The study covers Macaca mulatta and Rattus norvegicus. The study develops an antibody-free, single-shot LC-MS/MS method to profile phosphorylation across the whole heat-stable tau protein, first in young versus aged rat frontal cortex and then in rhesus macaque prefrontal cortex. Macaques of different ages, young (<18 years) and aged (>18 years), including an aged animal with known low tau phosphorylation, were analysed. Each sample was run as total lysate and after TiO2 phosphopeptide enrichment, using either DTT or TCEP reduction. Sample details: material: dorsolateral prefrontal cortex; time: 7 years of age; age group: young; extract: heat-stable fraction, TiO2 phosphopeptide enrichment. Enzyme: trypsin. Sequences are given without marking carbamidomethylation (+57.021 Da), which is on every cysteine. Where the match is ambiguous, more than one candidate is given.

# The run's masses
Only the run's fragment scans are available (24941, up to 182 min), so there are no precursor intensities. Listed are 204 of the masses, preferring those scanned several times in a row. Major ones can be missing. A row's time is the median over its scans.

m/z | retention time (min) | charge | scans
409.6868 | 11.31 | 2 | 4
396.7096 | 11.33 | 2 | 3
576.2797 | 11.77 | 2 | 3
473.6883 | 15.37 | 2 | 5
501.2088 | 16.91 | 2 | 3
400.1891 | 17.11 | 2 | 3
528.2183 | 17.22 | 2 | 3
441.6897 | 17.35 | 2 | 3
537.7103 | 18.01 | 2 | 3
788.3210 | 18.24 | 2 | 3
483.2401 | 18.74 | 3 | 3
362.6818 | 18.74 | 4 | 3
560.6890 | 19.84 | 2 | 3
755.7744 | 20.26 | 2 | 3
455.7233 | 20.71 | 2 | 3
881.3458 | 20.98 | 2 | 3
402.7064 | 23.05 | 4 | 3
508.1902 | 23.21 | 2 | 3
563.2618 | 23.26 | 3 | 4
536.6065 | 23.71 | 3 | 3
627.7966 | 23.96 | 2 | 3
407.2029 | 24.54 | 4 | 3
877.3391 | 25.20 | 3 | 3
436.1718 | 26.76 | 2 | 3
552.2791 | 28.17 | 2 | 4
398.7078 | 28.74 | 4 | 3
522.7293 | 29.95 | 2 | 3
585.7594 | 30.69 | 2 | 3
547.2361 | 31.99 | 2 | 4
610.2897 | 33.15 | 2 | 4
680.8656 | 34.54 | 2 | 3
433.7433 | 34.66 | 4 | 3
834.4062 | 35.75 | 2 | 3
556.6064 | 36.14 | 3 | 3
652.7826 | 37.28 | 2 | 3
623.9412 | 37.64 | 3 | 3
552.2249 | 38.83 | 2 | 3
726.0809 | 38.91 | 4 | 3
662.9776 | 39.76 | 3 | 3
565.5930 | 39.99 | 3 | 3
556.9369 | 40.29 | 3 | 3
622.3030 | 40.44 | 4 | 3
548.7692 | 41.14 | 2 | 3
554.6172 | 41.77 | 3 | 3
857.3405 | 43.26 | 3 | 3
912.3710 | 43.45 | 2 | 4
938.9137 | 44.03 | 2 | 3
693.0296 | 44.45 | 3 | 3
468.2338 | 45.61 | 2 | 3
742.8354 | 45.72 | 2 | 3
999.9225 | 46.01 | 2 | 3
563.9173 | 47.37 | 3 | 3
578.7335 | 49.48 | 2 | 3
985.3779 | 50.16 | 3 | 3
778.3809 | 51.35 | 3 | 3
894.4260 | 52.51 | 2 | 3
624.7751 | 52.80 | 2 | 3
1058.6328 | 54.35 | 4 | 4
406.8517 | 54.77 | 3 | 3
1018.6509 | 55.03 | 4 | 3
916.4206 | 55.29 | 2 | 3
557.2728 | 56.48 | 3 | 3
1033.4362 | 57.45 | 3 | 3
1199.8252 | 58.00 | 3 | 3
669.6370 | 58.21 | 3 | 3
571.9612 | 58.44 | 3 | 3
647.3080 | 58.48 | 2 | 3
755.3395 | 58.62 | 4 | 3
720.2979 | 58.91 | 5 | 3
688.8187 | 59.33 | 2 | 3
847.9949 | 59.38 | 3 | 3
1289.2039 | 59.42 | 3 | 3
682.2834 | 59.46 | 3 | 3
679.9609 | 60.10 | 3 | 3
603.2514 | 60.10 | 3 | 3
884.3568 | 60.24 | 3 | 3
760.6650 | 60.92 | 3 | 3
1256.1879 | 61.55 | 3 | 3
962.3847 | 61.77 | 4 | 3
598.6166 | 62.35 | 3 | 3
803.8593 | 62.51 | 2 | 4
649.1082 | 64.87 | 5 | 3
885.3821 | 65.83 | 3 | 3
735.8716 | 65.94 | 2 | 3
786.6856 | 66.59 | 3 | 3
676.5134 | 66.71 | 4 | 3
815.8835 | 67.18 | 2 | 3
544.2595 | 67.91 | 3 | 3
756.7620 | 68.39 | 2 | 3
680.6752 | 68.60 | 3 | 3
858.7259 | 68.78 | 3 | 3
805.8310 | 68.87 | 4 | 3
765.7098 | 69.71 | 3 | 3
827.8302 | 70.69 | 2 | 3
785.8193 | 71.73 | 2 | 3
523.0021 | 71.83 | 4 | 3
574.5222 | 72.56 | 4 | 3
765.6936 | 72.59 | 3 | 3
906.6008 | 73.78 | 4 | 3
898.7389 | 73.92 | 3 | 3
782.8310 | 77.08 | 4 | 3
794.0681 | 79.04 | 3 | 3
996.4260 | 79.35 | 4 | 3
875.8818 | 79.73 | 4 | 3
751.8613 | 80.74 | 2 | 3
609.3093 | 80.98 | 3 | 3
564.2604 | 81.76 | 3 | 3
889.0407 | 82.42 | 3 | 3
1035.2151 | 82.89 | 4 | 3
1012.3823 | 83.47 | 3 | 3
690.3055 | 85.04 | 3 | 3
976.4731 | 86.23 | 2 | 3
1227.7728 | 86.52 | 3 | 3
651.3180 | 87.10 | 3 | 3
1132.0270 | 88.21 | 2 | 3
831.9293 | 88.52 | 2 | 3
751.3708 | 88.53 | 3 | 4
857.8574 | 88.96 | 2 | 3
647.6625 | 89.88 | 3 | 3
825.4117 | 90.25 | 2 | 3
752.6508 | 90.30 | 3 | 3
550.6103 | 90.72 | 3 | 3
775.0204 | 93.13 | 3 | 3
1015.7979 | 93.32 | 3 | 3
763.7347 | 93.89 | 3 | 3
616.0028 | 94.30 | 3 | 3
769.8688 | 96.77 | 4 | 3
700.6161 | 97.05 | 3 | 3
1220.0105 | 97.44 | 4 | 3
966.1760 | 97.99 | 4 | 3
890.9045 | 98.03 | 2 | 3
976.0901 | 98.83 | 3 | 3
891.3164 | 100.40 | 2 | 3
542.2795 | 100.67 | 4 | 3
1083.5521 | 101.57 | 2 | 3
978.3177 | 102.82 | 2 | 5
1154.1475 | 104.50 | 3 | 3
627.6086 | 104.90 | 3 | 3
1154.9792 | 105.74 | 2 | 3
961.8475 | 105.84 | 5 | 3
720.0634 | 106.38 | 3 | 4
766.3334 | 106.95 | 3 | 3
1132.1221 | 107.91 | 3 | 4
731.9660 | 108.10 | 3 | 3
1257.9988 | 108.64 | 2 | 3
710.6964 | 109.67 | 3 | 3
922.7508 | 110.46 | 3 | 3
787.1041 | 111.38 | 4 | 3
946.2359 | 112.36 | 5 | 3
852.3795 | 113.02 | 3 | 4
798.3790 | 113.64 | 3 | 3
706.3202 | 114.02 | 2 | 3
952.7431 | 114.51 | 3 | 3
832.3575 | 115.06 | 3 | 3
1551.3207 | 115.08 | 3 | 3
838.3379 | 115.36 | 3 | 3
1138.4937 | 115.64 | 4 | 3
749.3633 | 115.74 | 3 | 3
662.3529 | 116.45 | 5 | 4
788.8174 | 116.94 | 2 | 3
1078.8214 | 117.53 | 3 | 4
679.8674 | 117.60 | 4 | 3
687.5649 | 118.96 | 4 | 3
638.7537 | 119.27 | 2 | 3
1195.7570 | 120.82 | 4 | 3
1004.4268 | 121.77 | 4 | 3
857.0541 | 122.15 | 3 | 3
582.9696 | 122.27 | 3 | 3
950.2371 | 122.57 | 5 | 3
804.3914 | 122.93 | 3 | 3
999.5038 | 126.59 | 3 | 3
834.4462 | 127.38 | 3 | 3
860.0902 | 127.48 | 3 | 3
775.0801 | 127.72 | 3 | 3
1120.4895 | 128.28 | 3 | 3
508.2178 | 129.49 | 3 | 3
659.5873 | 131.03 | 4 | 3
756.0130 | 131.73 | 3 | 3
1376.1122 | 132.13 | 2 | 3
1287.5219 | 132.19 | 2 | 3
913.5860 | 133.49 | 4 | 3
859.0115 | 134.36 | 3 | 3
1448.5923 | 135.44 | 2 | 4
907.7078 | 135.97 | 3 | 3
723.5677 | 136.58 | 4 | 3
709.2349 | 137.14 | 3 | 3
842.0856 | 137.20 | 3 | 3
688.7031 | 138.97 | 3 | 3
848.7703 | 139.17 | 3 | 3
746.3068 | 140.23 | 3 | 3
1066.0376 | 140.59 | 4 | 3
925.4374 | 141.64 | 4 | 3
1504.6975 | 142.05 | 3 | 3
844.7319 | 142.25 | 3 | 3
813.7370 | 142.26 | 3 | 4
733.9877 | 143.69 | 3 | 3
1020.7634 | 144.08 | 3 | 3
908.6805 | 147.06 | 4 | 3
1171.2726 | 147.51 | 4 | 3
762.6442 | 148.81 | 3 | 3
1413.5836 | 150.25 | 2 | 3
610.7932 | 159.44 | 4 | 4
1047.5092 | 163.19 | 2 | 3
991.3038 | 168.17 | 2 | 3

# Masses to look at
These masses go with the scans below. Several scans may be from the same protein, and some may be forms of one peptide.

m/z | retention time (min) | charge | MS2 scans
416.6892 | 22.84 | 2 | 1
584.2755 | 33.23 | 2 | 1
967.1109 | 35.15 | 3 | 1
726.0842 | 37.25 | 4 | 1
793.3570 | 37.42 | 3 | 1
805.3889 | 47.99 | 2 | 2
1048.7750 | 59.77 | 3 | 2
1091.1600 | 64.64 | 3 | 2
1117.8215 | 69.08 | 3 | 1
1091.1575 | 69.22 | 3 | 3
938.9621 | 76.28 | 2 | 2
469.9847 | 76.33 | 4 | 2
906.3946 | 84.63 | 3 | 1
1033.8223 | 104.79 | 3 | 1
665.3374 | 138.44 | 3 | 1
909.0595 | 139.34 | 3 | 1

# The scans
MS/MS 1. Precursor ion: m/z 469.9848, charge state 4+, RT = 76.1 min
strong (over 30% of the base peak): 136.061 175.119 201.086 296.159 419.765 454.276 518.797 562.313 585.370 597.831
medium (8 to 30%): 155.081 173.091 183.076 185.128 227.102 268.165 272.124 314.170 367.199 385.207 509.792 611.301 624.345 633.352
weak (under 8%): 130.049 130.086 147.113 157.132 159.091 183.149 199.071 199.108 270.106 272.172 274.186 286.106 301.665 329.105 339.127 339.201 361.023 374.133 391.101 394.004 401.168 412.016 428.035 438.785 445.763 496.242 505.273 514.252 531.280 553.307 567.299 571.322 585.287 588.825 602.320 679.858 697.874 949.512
Peptide: EALAEAASES(+79.97)PRPTLVR, probability 99%
Source protein: Na(+)/H(+) exchange regulatory cofactor NHE-RF1 (NHERF1, F6TPX1)
Assigned peaks:
ion	m/z
y1	175.119
y2	274.186
y5	585.370
y7++	419.765
y10++	611.301
b2	201.086
b3	314.170
b4	385.207
b5	514.252
b6	585.287
y8-H3PO4++	454.276
y9-H3PO4++	518.797
y10-H3PO4++	562.313
y11-H3PO4++	597.831
y12-H3PO4++	633.352
y13-H3PO4++	697.874
b2-H2O	183.076
b3-H2O	296.159
b4-H2O	367.199
b5-H2O	496.242
a2	173.091
int AL-CO	157.132
int AL	185.128
int PT	199.108
int AEA	272.124

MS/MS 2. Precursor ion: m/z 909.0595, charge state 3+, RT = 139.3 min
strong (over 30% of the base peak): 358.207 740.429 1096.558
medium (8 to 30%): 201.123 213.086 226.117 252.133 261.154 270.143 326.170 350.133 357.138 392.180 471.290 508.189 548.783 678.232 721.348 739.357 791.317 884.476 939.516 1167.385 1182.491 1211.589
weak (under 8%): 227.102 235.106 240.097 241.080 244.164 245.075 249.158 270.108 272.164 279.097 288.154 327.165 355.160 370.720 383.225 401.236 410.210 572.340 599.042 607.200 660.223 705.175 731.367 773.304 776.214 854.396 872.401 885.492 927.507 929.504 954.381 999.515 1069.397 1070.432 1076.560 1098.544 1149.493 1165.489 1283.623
Peptide: DSYS(+79.97)GDALYDLYADPDGSPATLPGGK, probability 55%; else DS(+79.97)YSGDALYDLYADPDGSPATLPGGK, probability 45%
The site of the modification is ambiguous.
Source protein: APC membrane recruitment protein 2 (AMER2, F7HQM9)
Assigned peaks, assuming the first:
ion	m/z
y3	261.154
y4	358.207
y5	471.290
y6	572.340
y8	740.429
y8++	370.720
y10	884.476
y11	999.515
y12	1096.558
y12++	548.783
y13	1211.589
b6	705.175
b7	776.214
b10	1167.385
b6-H3PO4	607.200
b7-H3PO4	678.232
b8-H3PO4	791.317
b9-H3PO4	954.381
b10-H3PO4	1069.397
b11-H3PO4	1182.491
int DP	213.086
int YA	235.106
int PAT-H2O	252.133
int PDG	270.108
int PAT	270.143
int YD	279.097
int YAD	350.133
int PDGS	357.138
int PATL	383.225
int LYD	392.180

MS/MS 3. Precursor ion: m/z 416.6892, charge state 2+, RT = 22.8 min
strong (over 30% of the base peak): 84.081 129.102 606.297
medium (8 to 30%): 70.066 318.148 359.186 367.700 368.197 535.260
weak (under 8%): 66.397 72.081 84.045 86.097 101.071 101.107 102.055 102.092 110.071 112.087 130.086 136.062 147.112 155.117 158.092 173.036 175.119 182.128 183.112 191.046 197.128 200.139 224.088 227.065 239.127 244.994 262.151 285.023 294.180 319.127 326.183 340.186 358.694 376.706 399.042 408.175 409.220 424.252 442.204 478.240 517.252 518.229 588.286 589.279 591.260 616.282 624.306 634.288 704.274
Peptide: KAGS(+79.97)FSR, probability 99%
Source protein: C2 domain-containing protein 2-like (C2CD2L, F6TXG0)
Assigned peaks:
ion	m/z
y1	175.119
y2	262.151
y3	409.220
y6	704.274
b2	200.139
y1-NH3	158.092
y4-H3PO4	478.240
y5-H3PO4	535.260
y6-H3PO4	606.297
b2-H2O	182.128
b2-NH3	183.112
b4-H3PO4	326.183
a1	101.107
prec-H3PO4++	367.700
prec-NH3++	408.175
immonium K-NH3	84.081
immonium R-NH3	112.087

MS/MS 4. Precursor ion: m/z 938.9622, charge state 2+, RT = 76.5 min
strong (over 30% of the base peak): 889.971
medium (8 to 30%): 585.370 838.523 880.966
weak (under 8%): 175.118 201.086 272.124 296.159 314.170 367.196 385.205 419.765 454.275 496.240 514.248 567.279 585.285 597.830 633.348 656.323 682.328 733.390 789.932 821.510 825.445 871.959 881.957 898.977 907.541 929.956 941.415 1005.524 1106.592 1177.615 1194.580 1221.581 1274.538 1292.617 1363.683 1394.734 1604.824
The same neutral mass as scan 1, in a different charge state and at about the same time. Shared peaks include scan 1's b2, b3, b4, b5, b6, y1 and y5.
Peptide: EALAEAASES(+79.97)PRPTLVR, probability 99%
Source protein: Na(+)/H(+) exchange regulatory cofactor NHE-RF1 (NHERF1, F6TPX1)
Assigned peaks:
ion	m/z
y1	175.118
y5	585.370
y7	838.523
y8	1005.524
b2	201.086
b3	314.170
b4	385.205
b5	514.248
b6	585.285
b7	656.323
y8-H3PO4	907.541
y8-H3PO4++	454.275
y11-H3PO4++	597.830
y12-H3PO4++	633.348
y13-H3PO4	1394.734
y14-H3PO4++	733.390
y15-H3PO4++	789.932
y16-H3PO4++	825.445
b3-H2O	296.159
b4-H2O	367.196
b5-H2O	496.240
b6-H2O	567.279
b10-H3PO4	941.415
b12-H3PO4	1194.580
b12-H2O	1274.538
b16-H3PO4	1604.824
prec-H3PO4++	889.971
prec-H2O++	929.956
int AEA	272.124

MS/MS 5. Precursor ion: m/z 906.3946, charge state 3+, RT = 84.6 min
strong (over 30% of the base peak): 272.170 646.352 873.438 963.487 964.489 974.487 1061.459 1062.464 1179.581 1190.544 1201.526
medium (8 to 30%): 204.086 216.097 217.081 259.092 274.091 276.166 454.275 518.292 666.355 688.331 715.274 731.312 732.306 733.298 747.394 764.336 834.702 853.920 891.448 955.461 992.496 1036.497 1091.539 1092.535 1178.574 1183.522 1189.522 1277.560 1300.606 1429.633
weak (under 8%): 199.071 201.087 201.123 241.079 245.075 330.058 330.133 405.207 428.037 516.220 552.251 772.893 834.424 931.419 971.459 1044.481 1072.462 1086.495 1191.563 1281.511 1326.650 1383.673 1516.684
Peptide: SDISERPSVDDVESET(+79.97)GSTGALETR, probability 75%; else SDISERPSVDDVESETGS(+79.97)TGALETR, probability 15%; else SDISERPSVDDVES(+79.97)ETGSTGALETR, probability 5%
The site of the modification is ambiguous.
Source protein: C2 domain-containing protein 2-like (C2CD2L, F6TXG0)
Assigned peaks, assuming the first:
ion	m/z
y2	276.166
y3	405.207
y4	518.292
y6	646.352
y7	747.394
y8	834.424
y9	891.448
y10	1072.462
b6	688.331
b9	971.459
b10	1086.495
b11	1201.526
b12	1300.606
b13	1429.633
b14	1516.684
y9-H2O	873.438
y10-H3PO4	974.487
y12-H3PO4	1190.544
y20-H3PO4++	1044.481
b11-H2O	1183.522

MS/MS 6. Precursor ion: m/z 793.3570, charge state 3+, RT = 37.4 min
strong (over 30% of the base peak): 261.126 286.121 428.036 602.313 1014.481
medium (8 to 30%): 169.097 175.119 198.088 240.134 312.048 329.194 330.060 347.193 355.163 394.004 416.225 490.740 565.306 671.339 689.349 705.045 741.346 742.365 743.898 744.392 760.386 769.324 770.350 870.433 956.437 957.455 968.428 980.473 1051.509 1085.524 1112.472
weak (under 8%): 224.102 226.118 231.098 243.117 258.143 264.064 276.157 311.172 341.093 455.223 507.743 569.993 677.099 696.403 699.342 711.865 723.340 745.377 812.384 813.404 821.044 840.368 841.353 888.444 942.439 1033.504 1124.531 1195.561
Peptide: GSAPAADKEEPAAAGSGAAS(+79.97)PSAAEK, probability 70%; else GSAPAADKEEPAAAGS(+79.97)GAASPSAAEK, probability 30%
The site of the modification is ambiguous.
Source protein: Myristoylated alanine-rich C-kinase substrate (MARCKS, A0A1D5Q102)
Assigned peaks, assuming the first:
ion	m/z
y2	276.157
y3	347.193
y6	602.313
y7	769.324
y12	1112.472
b6	455.223
b10	956.437
b12	1124.531
b13	1195.561
y2-H2O	258.143
y7-H3PO4	671.339
y8-H3PO4	742.365
y9-H3PO4	813.404
y10-H3PO4	870.433
y11-H3PO4	957.455
y12-H3PO4	1014.481
y12-H3PO4++	507.743
y13-H3PO4	1085.524
b3-H2O	198.088
int APA	240.134
int APAA	311.172
int PAAD	355.163

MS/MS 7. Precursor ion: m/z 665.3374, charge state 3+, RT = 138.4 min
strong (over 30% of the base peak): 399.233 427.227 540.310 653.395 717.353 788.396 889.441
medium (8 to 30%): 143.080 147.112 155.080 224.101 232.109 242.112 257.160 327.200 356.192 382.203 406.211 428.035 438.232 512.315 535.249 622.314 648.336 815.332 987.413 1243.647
Peptide: AAGGGLILPGSLTAS(+79.97)LECVK, probability 99%
Source protein: APC membrane recruitment protein 2 (AMER2, F7HQM9)
Assigned peaks:
ion	m/z
y1	147.112
y3	406.211
y4	535.249
y5	648.336
y6	815.332
y8	987.413
b2	143.080
b6	427.227
b7	540.310
b8	653.395
y6-H3PO4	717.353
y7-H3PO4	788.396
y8-H3PO4	889.441
y12-H3PO4++	622.314
a6	399.233
a7	512.315
int PG	155.080
int PGS-H2O	224.101
int PGS	242.112

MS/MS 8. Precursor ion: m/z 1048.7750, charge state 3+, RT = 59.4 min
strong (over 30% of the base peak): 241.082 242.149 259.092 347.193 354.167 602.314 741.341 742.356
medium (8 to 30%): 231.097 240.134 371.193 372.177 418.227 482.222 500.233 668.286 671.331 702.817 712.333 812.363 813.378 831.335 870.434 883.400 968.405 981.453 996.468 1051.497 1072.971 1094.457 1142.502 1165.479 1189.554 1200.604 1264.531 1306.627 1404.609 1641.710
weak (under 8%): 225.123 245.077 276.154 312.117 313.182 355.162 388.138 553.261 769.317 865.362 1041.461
Peptide: EELQANGSAPAADKEEPAAAGS(+79.97)GAAS(+79.97)PSAAEK at M+2, probability 80%; else EELQAN(+0.98)GS(+79.97)APAADKEEPAAAGSGAAS(+79.97)PSAAEK at M+1, probability 10%
Source protein: Myristoylated alanine-rich C-kinase substrate (MARCKS, A0A1D5Q102)
Assigned peaks, assuming the first:
ion	m/z
y2	276.154
y3	347.193
y4	418.227
y6	602.314
y7	769.317
y10	968.405
b2	259.092
b3	372.177
b4	500.233
y7-H3PO4	671.331
y10-H3PO4	870.434
y12-H3PO4	1094.457
y13-H3PO4	1165.479
y16-H3PO4	1404.609
y16-H3PO4++	702.817
y23-H3PO4++	1072.971
b2-H2O	241.082
b3-H2O	354.167
b4-H2O	482.222
b5-H2O	553.261
b6-NH3	668.286
b16-NH3++	812.363
a2	231.097
int APA	240.134
int LQ	242.149
int PAAD	355.162
int ELQ	371.193

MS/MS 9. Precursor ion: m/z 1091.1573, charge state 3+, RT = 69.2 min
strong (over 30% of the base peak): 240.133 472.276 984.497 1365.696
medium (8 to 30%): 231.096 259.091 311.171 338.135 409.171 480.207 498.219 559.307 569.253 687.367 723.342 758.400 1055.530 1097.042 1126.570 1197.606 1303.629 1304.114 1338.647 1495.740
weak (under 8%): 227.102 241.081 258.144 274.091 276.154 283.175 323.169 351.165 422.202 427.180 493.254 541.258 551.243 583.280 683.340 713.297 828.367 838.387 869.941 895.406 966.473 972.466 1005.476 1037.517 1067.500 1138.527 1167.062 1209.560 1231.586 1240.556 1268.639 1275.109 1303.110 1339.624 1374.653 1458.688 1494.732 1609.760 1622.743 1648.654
Peptide: EEPAAAGSGAAS(+79.97)PSAAEKDEPAAAAPEAGASPVEK, probability 95%
Source protein: Myristoylated alanine-rich C-kinase substrate (MARCKS, A0A1D5Q102)
Assigned peaks:
ion	m/z
y2	276.154
y4	472.276
y5	559.307
y7	687.367
y8	758.400
y10	984.497
y11	1055.530
y12	1126.570
y13	1197.606
y14	1268.639
y15	1365.696
y16	1494.732
y17	1609.760
y23++	1097.042
b2	259.091
b4	427.180
b5	498.219
b6	569.253
b8	713.297
y2-H2O	258.144
y10-H2O	966.473
y11-H2O	1037.517
y25-H3PO4++	1167.062
y29-H3PO4++	1303.110
y30-H3PO4++	1338.647
b2-H2O	241.081
b3-H2O	338.135
b4-H2O	409.171
b5-H2O	480.207
b6-H2O	551.243
a2	231.096
a6	541.258
int EP	227.102
int PAA	240.133
int PAAA	311.171
y16 M+1	1495.740

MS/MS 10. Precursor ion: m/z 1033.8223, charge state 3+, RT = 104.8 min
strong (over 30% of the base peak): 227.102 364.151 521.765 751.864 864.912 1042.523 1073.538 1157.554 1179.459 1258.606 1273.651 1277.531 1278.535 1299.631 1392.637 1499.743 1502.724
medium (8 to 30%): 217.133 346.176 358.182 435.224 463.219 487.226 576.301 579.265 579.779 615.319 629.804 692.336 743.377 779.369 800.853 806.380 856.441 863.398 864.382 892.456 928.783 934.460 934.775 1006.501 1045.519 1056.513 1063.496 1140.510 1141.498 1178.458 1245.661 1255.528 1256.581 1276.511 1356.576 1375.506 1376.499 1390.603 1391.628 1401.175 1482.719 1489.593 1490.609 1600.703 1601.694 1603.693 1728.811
Peptide: VTPSQEHLNGPLPEPFTN(+0.98)GEIQKENS(+79.97)R, probability 90%
Source protein: Na(+)/H(+) exchange regulatory cofactor NHE-RF1 (NHERF1, F6TPX1)
Assigned peaks:
ion	m/z
y9	1140.510
y10	1255.528
y11	1356.576
y13	1600.703
y13++	800.853
b7	779.369
b8	892.456
b9	1006.501
b12	1273.651
b14	1499.743
y3-H3PO4	358.182
y4-H3PO4	487.226
y5-H3PO4	615.319
y6-H3PO4	743.377
y9-H3PO4	1042.523
y9-H3PO4++	521.765
y10-H3PO4	1157.554
y11-H3PO4	1258.606
y11-H3PO4++	629.804
y13-H3PO4	1502.724
y13-H3PO4++	751.864
y15-H3PO4	1728.811
y15-H3PO4++	864.912
y24-H2O++	1392.637
y25-H3PO4++	1401.175
b10-H2O	1045.519
b14-NH3	1482.719
a12	1245.661
int PE	227.102
int PFT	346.176
int FTN(+0.98)	364.151
int PSQEHL	692.336
y13 M+1	1601.694

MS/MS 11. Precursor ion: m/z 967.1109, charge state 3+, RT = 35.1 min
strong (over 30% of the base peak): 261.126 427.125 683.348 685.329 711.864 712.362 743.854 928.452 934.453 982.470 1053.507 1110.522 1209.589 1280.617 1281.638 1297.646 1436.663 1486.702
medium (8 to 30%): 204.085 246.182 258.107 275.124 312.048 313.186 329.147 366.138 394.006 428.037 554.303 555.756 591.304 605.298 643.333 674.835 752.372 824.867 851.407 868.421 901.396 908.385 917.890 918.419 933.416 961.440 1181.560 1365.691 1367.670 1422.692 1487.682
Peptide: GEAAAERPGEAAVASS(+79.97)PSKANGQENGHVK, probability 75%; else GEAAAERPGEAAVAS(+79.97)SPSKANGQENGHVK, probability 10%; else other, probability 15%
The site of the modification is ambiguous.
Source protein: Myristoylated alanine-rich C-kinase substrate (MARCKS, A0A1D5Q102)
Assigned peaks, assuming the first:
ion	m/z
y2	246.182
y5	554.303
y6	683.348
y8	868.421
y9	982.470
y10	1053.507
y11++	591.304
y13	1365.691
b3	258.107
b4	329.147
b7	685.329
b12	1110.522
b12++	555.756
b13	1209.589
b13++	605.298
b14	1280.617
b15	1367.670
y8-NH3	851.407
y13-NH3++	674.835
b16-H3PO4	1436.663
b25-H3PO4++	1181.560
prec-H3PO4+++	934.453
prec-NH3+++	961.440
int PSK	313.186

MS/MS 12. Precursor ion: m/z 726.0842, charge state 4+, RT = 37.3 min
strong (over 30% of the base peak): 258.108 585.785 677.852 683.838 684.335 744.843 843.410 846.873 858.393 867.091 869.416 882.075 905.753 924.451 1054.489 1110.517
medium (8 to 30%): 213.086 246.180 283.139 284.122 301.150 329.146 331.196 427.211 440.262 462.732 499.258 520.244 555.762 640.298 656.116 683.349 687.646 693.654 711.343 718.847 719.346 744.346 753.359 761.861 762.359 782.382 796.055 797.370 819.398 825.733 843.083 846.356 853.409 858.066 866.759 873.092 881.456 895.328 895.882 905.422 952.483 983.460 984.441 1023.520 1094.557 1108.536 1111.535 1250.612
Peptide: GEAAAERPGEAAVASSPS(+79.97)KANGQEN(+0.98)GHVK at M+1, probability 65%; else GEAAAERPGEAAVASSPS(+79.97)KAN(+0.98)GQENGHVK at M+1, probability 15%; else GEAAAERPGEAAVASSPS(+79.97)KANGQ(+0.98)ENGHVK at M+1, probability 10%
Source protein: Myristoylated alanine-rich C-kinase substrate (MARCKS, A0A1D5Q102)
Assigned peaks, assuming the first:
ion	m/z
y2	246.180
y4	440.262
y6	684.335
y8	869.416
y9	983.460
y10	1054.489
y25+++	858.066
y27+++	905.422
b3	258.108
b4	329.146
b8	782.382
b11++	520.244
b12	1110.517
b12++	555.762
y15-H3PO4++	761.861
b16-H2O++	718.847
a4	301.150
int PGE	284.122
b16-H2O++ M+1	719.346
y15-H3PO4++ M+1	762.359
y25+++ M+1	858.393
y27+++ M+1	905.753

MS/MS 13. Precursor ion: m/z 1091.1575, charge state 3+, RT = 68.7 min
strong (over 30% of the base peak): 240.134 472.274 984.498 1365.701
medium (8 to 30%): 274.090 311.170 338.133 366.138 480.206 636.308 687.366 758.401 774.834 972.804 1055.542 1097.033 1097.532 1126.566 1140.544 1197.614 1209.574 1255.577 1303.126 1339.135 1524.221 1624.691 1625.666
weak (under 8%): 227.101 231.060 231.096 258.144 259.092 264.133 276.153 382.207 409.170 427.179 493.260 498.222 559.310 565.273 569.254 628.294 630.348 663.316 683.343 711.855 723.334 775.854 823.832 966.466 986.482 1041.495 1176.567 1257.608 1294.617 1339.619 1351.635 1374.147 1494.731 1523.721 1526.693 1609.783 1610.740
Same precursor as scan 9. A modification may sit on another residue here, which would move the fragments between the two sites. Recurring here: that scan's y10, y11, y12, y13, y15, y16, y17 and y23++.
Peptide: EEPAAAGS(+79.97)GAASPSAAEKDEPAAAAPEAGASPVEK, probability 70%; else EEPAAAGSGAAS(+79.97)PSAAEKDEPAAAAPEAGASPVEK, probability 30%
The site of the modification is ambiguous.
Source protein: Myristoylated alanine-rich C-kinase substrate (MARCKS, A0A1D5Q102)
Assigned peaks, assuming the first:
ion	m/z
y2	276.153
y4	472.274
y5	559.310
y6	630.348
y7	687.366
y8	758.401
y10	984.498
y11	1055.542
y12	1126.566
y13	1197.614
y15	1365.701
y15++	683.343
y16	1494.731
y17	1609.783
y23++	1097.033
y24++	1140.544
b2	259.092
b4	427.179
b5	498.222
b6	569.254
y2-H2O	258.144
y29-H3PO4++	1303.126
y31-H3PO4++	1374.147
b3-H2O	338.133
b4-H2O	409.170
b5-H2O	480.206
b31-H3PO4++	1351.635
a2	231.096
int EP	227.101
int PAA	240.134
int PAAA	311.170
int PAAAA	382.207
y23++ M+1	1097.532

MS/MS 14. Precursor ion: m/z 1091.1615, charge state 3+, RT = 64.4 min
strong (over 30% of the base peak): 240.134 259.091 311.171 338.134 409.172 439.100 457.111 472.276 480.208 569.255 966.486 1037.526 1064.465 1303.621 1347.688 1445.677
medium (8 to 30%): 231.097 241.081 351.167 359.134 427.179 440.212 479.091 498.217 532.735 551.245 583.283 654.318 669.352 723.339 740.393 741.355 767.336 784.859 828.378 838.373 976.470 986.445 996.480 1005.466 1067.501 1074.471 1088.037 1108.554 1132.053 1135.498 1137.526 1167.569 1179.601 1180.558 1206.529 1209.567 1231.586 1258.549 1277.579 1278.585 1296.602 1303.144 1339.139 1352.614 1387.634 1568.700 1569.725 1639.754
Same precursor as scan 9, but 5 min earlier. A modification may sit on another residue here, which would move the fragments between the two sites. The peaks in common include that scan's b2, b4, b5, b6 and y4.
Peptide: EEPAAAGSGAASPSAAEKDEPAAAAPEAGAS(+79.97)PVEK, probability 90%
Source protein: Myristoylated alanine-rich C-kinase substrate (MARCKS, A0A1D5Q102)
Assigned peaks:
ion	m/z
y4	472.276
y7	767.336
y8	838.373
y10	1064.465
y10++	532.735
y11	1135.498
y12	1206.529
y13	1277.579
y15	1445.677
y15++	723.339
y24++	1180.558
y30++	1387.634
b2	259.091
b4	427.179
b5	498.217
b6	569.255
y7-H3PO4	669.352
y8-H3PO4	740.393
y10-H3PO4	966.486
y11-H3PO4	1037.526
y12-H3PO4	1108.554
y13-H3PO4	1179.601
y15-H3PO4	1347.688
y23-H3PO4++	1088.037
y29-H3PO4++	1303.144
b2-H2O	241.081
b3-H2O	338.134
b4-H2O	409.172
b5-H2O	480.208
b6-H2O	551.245
a2	231.097
int PAA	240.134
int PAAA	311.171
y13 M+1	1278.585

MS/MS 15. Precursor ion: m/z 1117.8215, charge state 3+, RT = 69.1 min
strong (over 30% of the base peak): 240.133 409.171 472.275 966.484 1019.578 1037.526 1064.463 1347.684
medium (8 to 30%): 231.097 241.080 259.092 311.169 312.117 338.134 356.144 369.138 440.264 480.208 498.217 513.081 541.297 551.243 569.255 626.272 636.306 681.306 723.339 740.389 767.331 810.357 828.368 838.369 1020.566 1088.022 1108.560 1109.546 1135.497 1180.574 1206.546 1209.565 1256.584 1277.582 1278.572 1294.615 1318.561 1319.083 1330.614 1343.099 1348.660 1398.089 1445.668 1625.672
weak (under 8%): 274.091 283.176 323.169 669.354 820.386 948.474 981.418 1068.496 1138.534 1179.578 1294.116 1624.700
Against scan 14, this peptide measures about 79.98 Da heavier. Shared peaks include scan 14's y7, y8, y10, y11, y12, y13, y15 and y15++.
Peptide: EEPAAAGSGAAS(+79.97)PSAAEKDEPAAAAPEAGAS(+79.97)PVEK, probability 75%; else EEPAAAGS(+79.97)GAASPSAAEKDEPAAAAPEAGAS(+79.97)PVEK, probability 10%
The site of the modification is ambiguous.
Source protein: Myristoylated alanine-rich C-kinase substrate (MARCKS, A0A1D5Q102)
Assigned peaks, assuming the first:
ion	m/z
y4	472.275
y7	767.331
y8	838.369
y10	1064.463
y11	1135.497
y12	1206.546
y13	1277.582
y15	1445.668
y15++	723.339
b2	259.092
b3	356.144
b5	498.217
b6	569.255
b7	626.272
y5-H3PO4	541.297
y7-H3PO4	669.354
y8-H3PO4	740.389
y10-H3PO4	966.484
y11-H3PO4	1037.526
y12-H3PO4	1108.560
y15-H3PO4	1347.684
y23-H3PO4++	1088.022
y29-H3PO4++	1343.099
b2-H2O	241.080
b3-H2O	338.134
b4-H2O	409.171
b5-H2O	480.208
b6-H2O	551.243
b12-H3PO4	981.418
a2	231.097
int PAA	240.133
int PAAA	311.169

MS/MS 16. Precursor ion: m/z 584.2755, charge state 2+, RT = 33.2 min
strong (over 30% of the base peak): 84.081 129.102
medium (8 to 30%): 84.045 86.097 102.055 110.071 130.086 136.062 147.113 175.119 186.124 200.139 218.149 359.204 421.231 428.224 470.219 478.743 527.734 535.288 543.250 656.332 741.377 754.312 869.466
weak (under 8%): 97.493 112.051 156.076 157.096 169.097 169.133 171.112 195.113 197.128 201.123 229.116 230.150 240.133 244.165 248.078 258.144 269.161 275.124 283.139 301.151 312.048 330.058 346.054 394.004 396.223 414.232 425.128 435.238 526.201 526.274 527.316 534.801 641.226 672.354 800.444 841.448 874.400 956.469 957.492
Peptide: IDGKLDS(+79.97)PSR, probability 98%
Source protein: C2 domain-containing protein 2-like (C2CD2L, F6TXG0)
Assigned peaks:
ion	m/z
y1	175.119
y3	359.204
y4	526.201
y5	641.226
y6	754.312
y8++	470.219
y9++	527.734
b2	229.116
b4	414.232
b5	527.316
y4-H3PO4	428.224
y5-H3PO4	543.250
y6-H3PO4	656.332
y8-H3PO4	841.448
y8-H3PO4++	421.231
y9-H3PO4	956.469
y9-H3PO4++	478.743
b4-H2O	396.223
a2	201.123
a3	258.144
prec-H3PO4++	535.288
int DGK	301.151
immonium K-NH3	84.081
immonium L/I	86.097

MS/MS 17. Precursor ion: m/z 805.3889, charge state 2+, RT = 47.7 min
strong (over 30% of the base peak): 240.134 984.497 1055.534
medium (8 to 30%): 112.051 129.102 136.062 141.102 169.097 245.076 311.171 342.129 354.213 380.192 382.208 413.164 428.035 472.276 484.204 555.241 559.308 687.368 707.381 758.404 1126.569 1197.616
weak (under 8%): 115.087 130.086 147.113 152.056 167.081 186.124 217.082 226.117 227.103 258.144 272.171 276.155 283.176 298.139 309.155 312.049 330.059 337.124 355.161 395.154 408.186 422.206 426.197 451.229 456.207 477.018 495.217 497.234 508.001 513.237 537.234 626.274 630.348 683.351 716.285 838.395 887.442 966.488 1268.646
Relative to scan 9, the neutral mass is about 1661.69 Da lighter. The peaks in common include that scan's y5, y7, y8, y10, y11, y12, y13 and y14.
Peptide: DEPAAAAPEAGASPVEK, probability 99%
Source protein: Myristoylated alanine-rich C-kinase substrate (MARCKS, A0A1D5Q102)
Assigned peaks:
ion	m/z
y1	147.113
y2	276.155
y4	472.276
y5	559.308
y6	630.348
y7	687.368
y8	758.404
y9	887.442
y10	984.497
y11	1055.534
y12	1126.569
y13	1197.616
y14	1268.646
y15++	683.351
b2	245.076
b3	342.129
b4	413.164
b5	484.204
b6	555.241
b7	626.274
y1-H2O	129.102
y1-NH3	130.086
y2-H2O	258.144
y10-H2O	966.488
b4-H2O	395.154
b6-H2O	537.234
a2	217.082
a5	456.207
int PA-CO	141.102
int PA	169.097
int EP	227.103
int PAA	240.134
int EPA	298.139
int PAAA	311.171
int PEAG	355.161
int PAAAA	382.208
int PEAGA	426.197

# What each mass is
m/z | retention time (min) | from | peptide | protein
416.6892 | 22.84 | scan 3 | KAGS(+79.97)FSR | C2CD2L
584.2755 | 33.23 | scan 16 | IDGKLDS(+79.97)PSR | C2CD2L
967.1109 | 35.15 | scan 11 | GEAAAERPGEAAVASS(+79.97)PSKANGQENGHVK (site uncertain) | MARCKS
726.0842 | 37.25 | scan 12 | GEAAAERPGEAAVASSPS(+79.97)KANGQEN(+0.98)GHVK at M+1 (uncertain) | MARCKS
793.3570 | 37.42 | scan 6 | GSAPAADKEEPAAAGSGAAS(+79.97)PSAAEK (site uncertain) | MARCKS
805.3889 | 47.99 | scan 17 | DEPAAAAPEAGASPVEK | MARCKS
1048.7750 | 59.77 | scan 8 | EELQANGSAPAADKEEPAAAGS(+79.97)GAAS(+79.97)PSAAEK at M+2 (modification uncertain) | MARCKS
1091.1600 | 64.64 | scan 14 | EEPAAAGSGAASPSAAEKDEPAAAAPEAGAS(+79.97)PVEK | MARCKS
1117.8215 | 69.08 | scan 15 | EEPAAAGSGAAS(+79.97)PSAAEKDEPAAAAPEAGAS(+79.97)PVEK (site uncertain) | MARCKS
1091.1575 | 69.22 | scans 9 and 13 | EEPAAAGSGAAS(+79.97)PSAAEKDEPAAAAPEAGASPVEK | MARCKS
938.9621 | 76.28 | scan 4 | EALAEAASES(+79.97)PRPTLVR | NHERF1
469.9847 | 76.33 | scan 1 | EALAEAASES(+79.97)PRPTLVR | NHERF1
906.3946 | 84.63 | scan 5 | SDISERPSVDDVESET(+79.97)GSTGALETR (site uncertain) | C2CD2L
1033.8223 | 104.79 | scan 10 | VTPSQEHLNGPLPEPFTN(+0.98)GEIQKENS(+79.97)R | NHERF1
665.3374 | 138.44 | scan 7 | AAGGGLILPGSLTAS(+79.97)LECVK | AMER2
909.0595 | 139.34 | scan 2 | DSYS(+79.97)GDALYDLYADPDGSPATLPGGK (site uncertain) | AMER2

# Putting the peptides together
- Scans 1, 4 and 10: 2 peptides of Na(+)/H(+) exchange regulatory cofactor NHE-RF1 (NHERF1, F6TPX1). These scans cover residues 273-316 of its 387 residues.
- Scans 2 and 7: 2 peptides of APC membrane recruitment protein 2 (AMER2, F7HQM9). These scans cover residues 217-236 and 427-452 of its 550 residues.
- Scans 3, 5 and 16: 3 peptides of C2 domain-containing protein 2-like (C2CD2L, F6TXG0). These scans cover residues 458-467, 606-630 and 678-684 of its 706 residues.
- Scans 6, 8, 9, 11, 12, 13, 14, 15 and 17: 5 peptides of Myristoylated alanine-rich C-kinase substrate (MARCKS, A0A1D5Q102). These scans cover residues 12-40 and 56-104 of its 331 residues.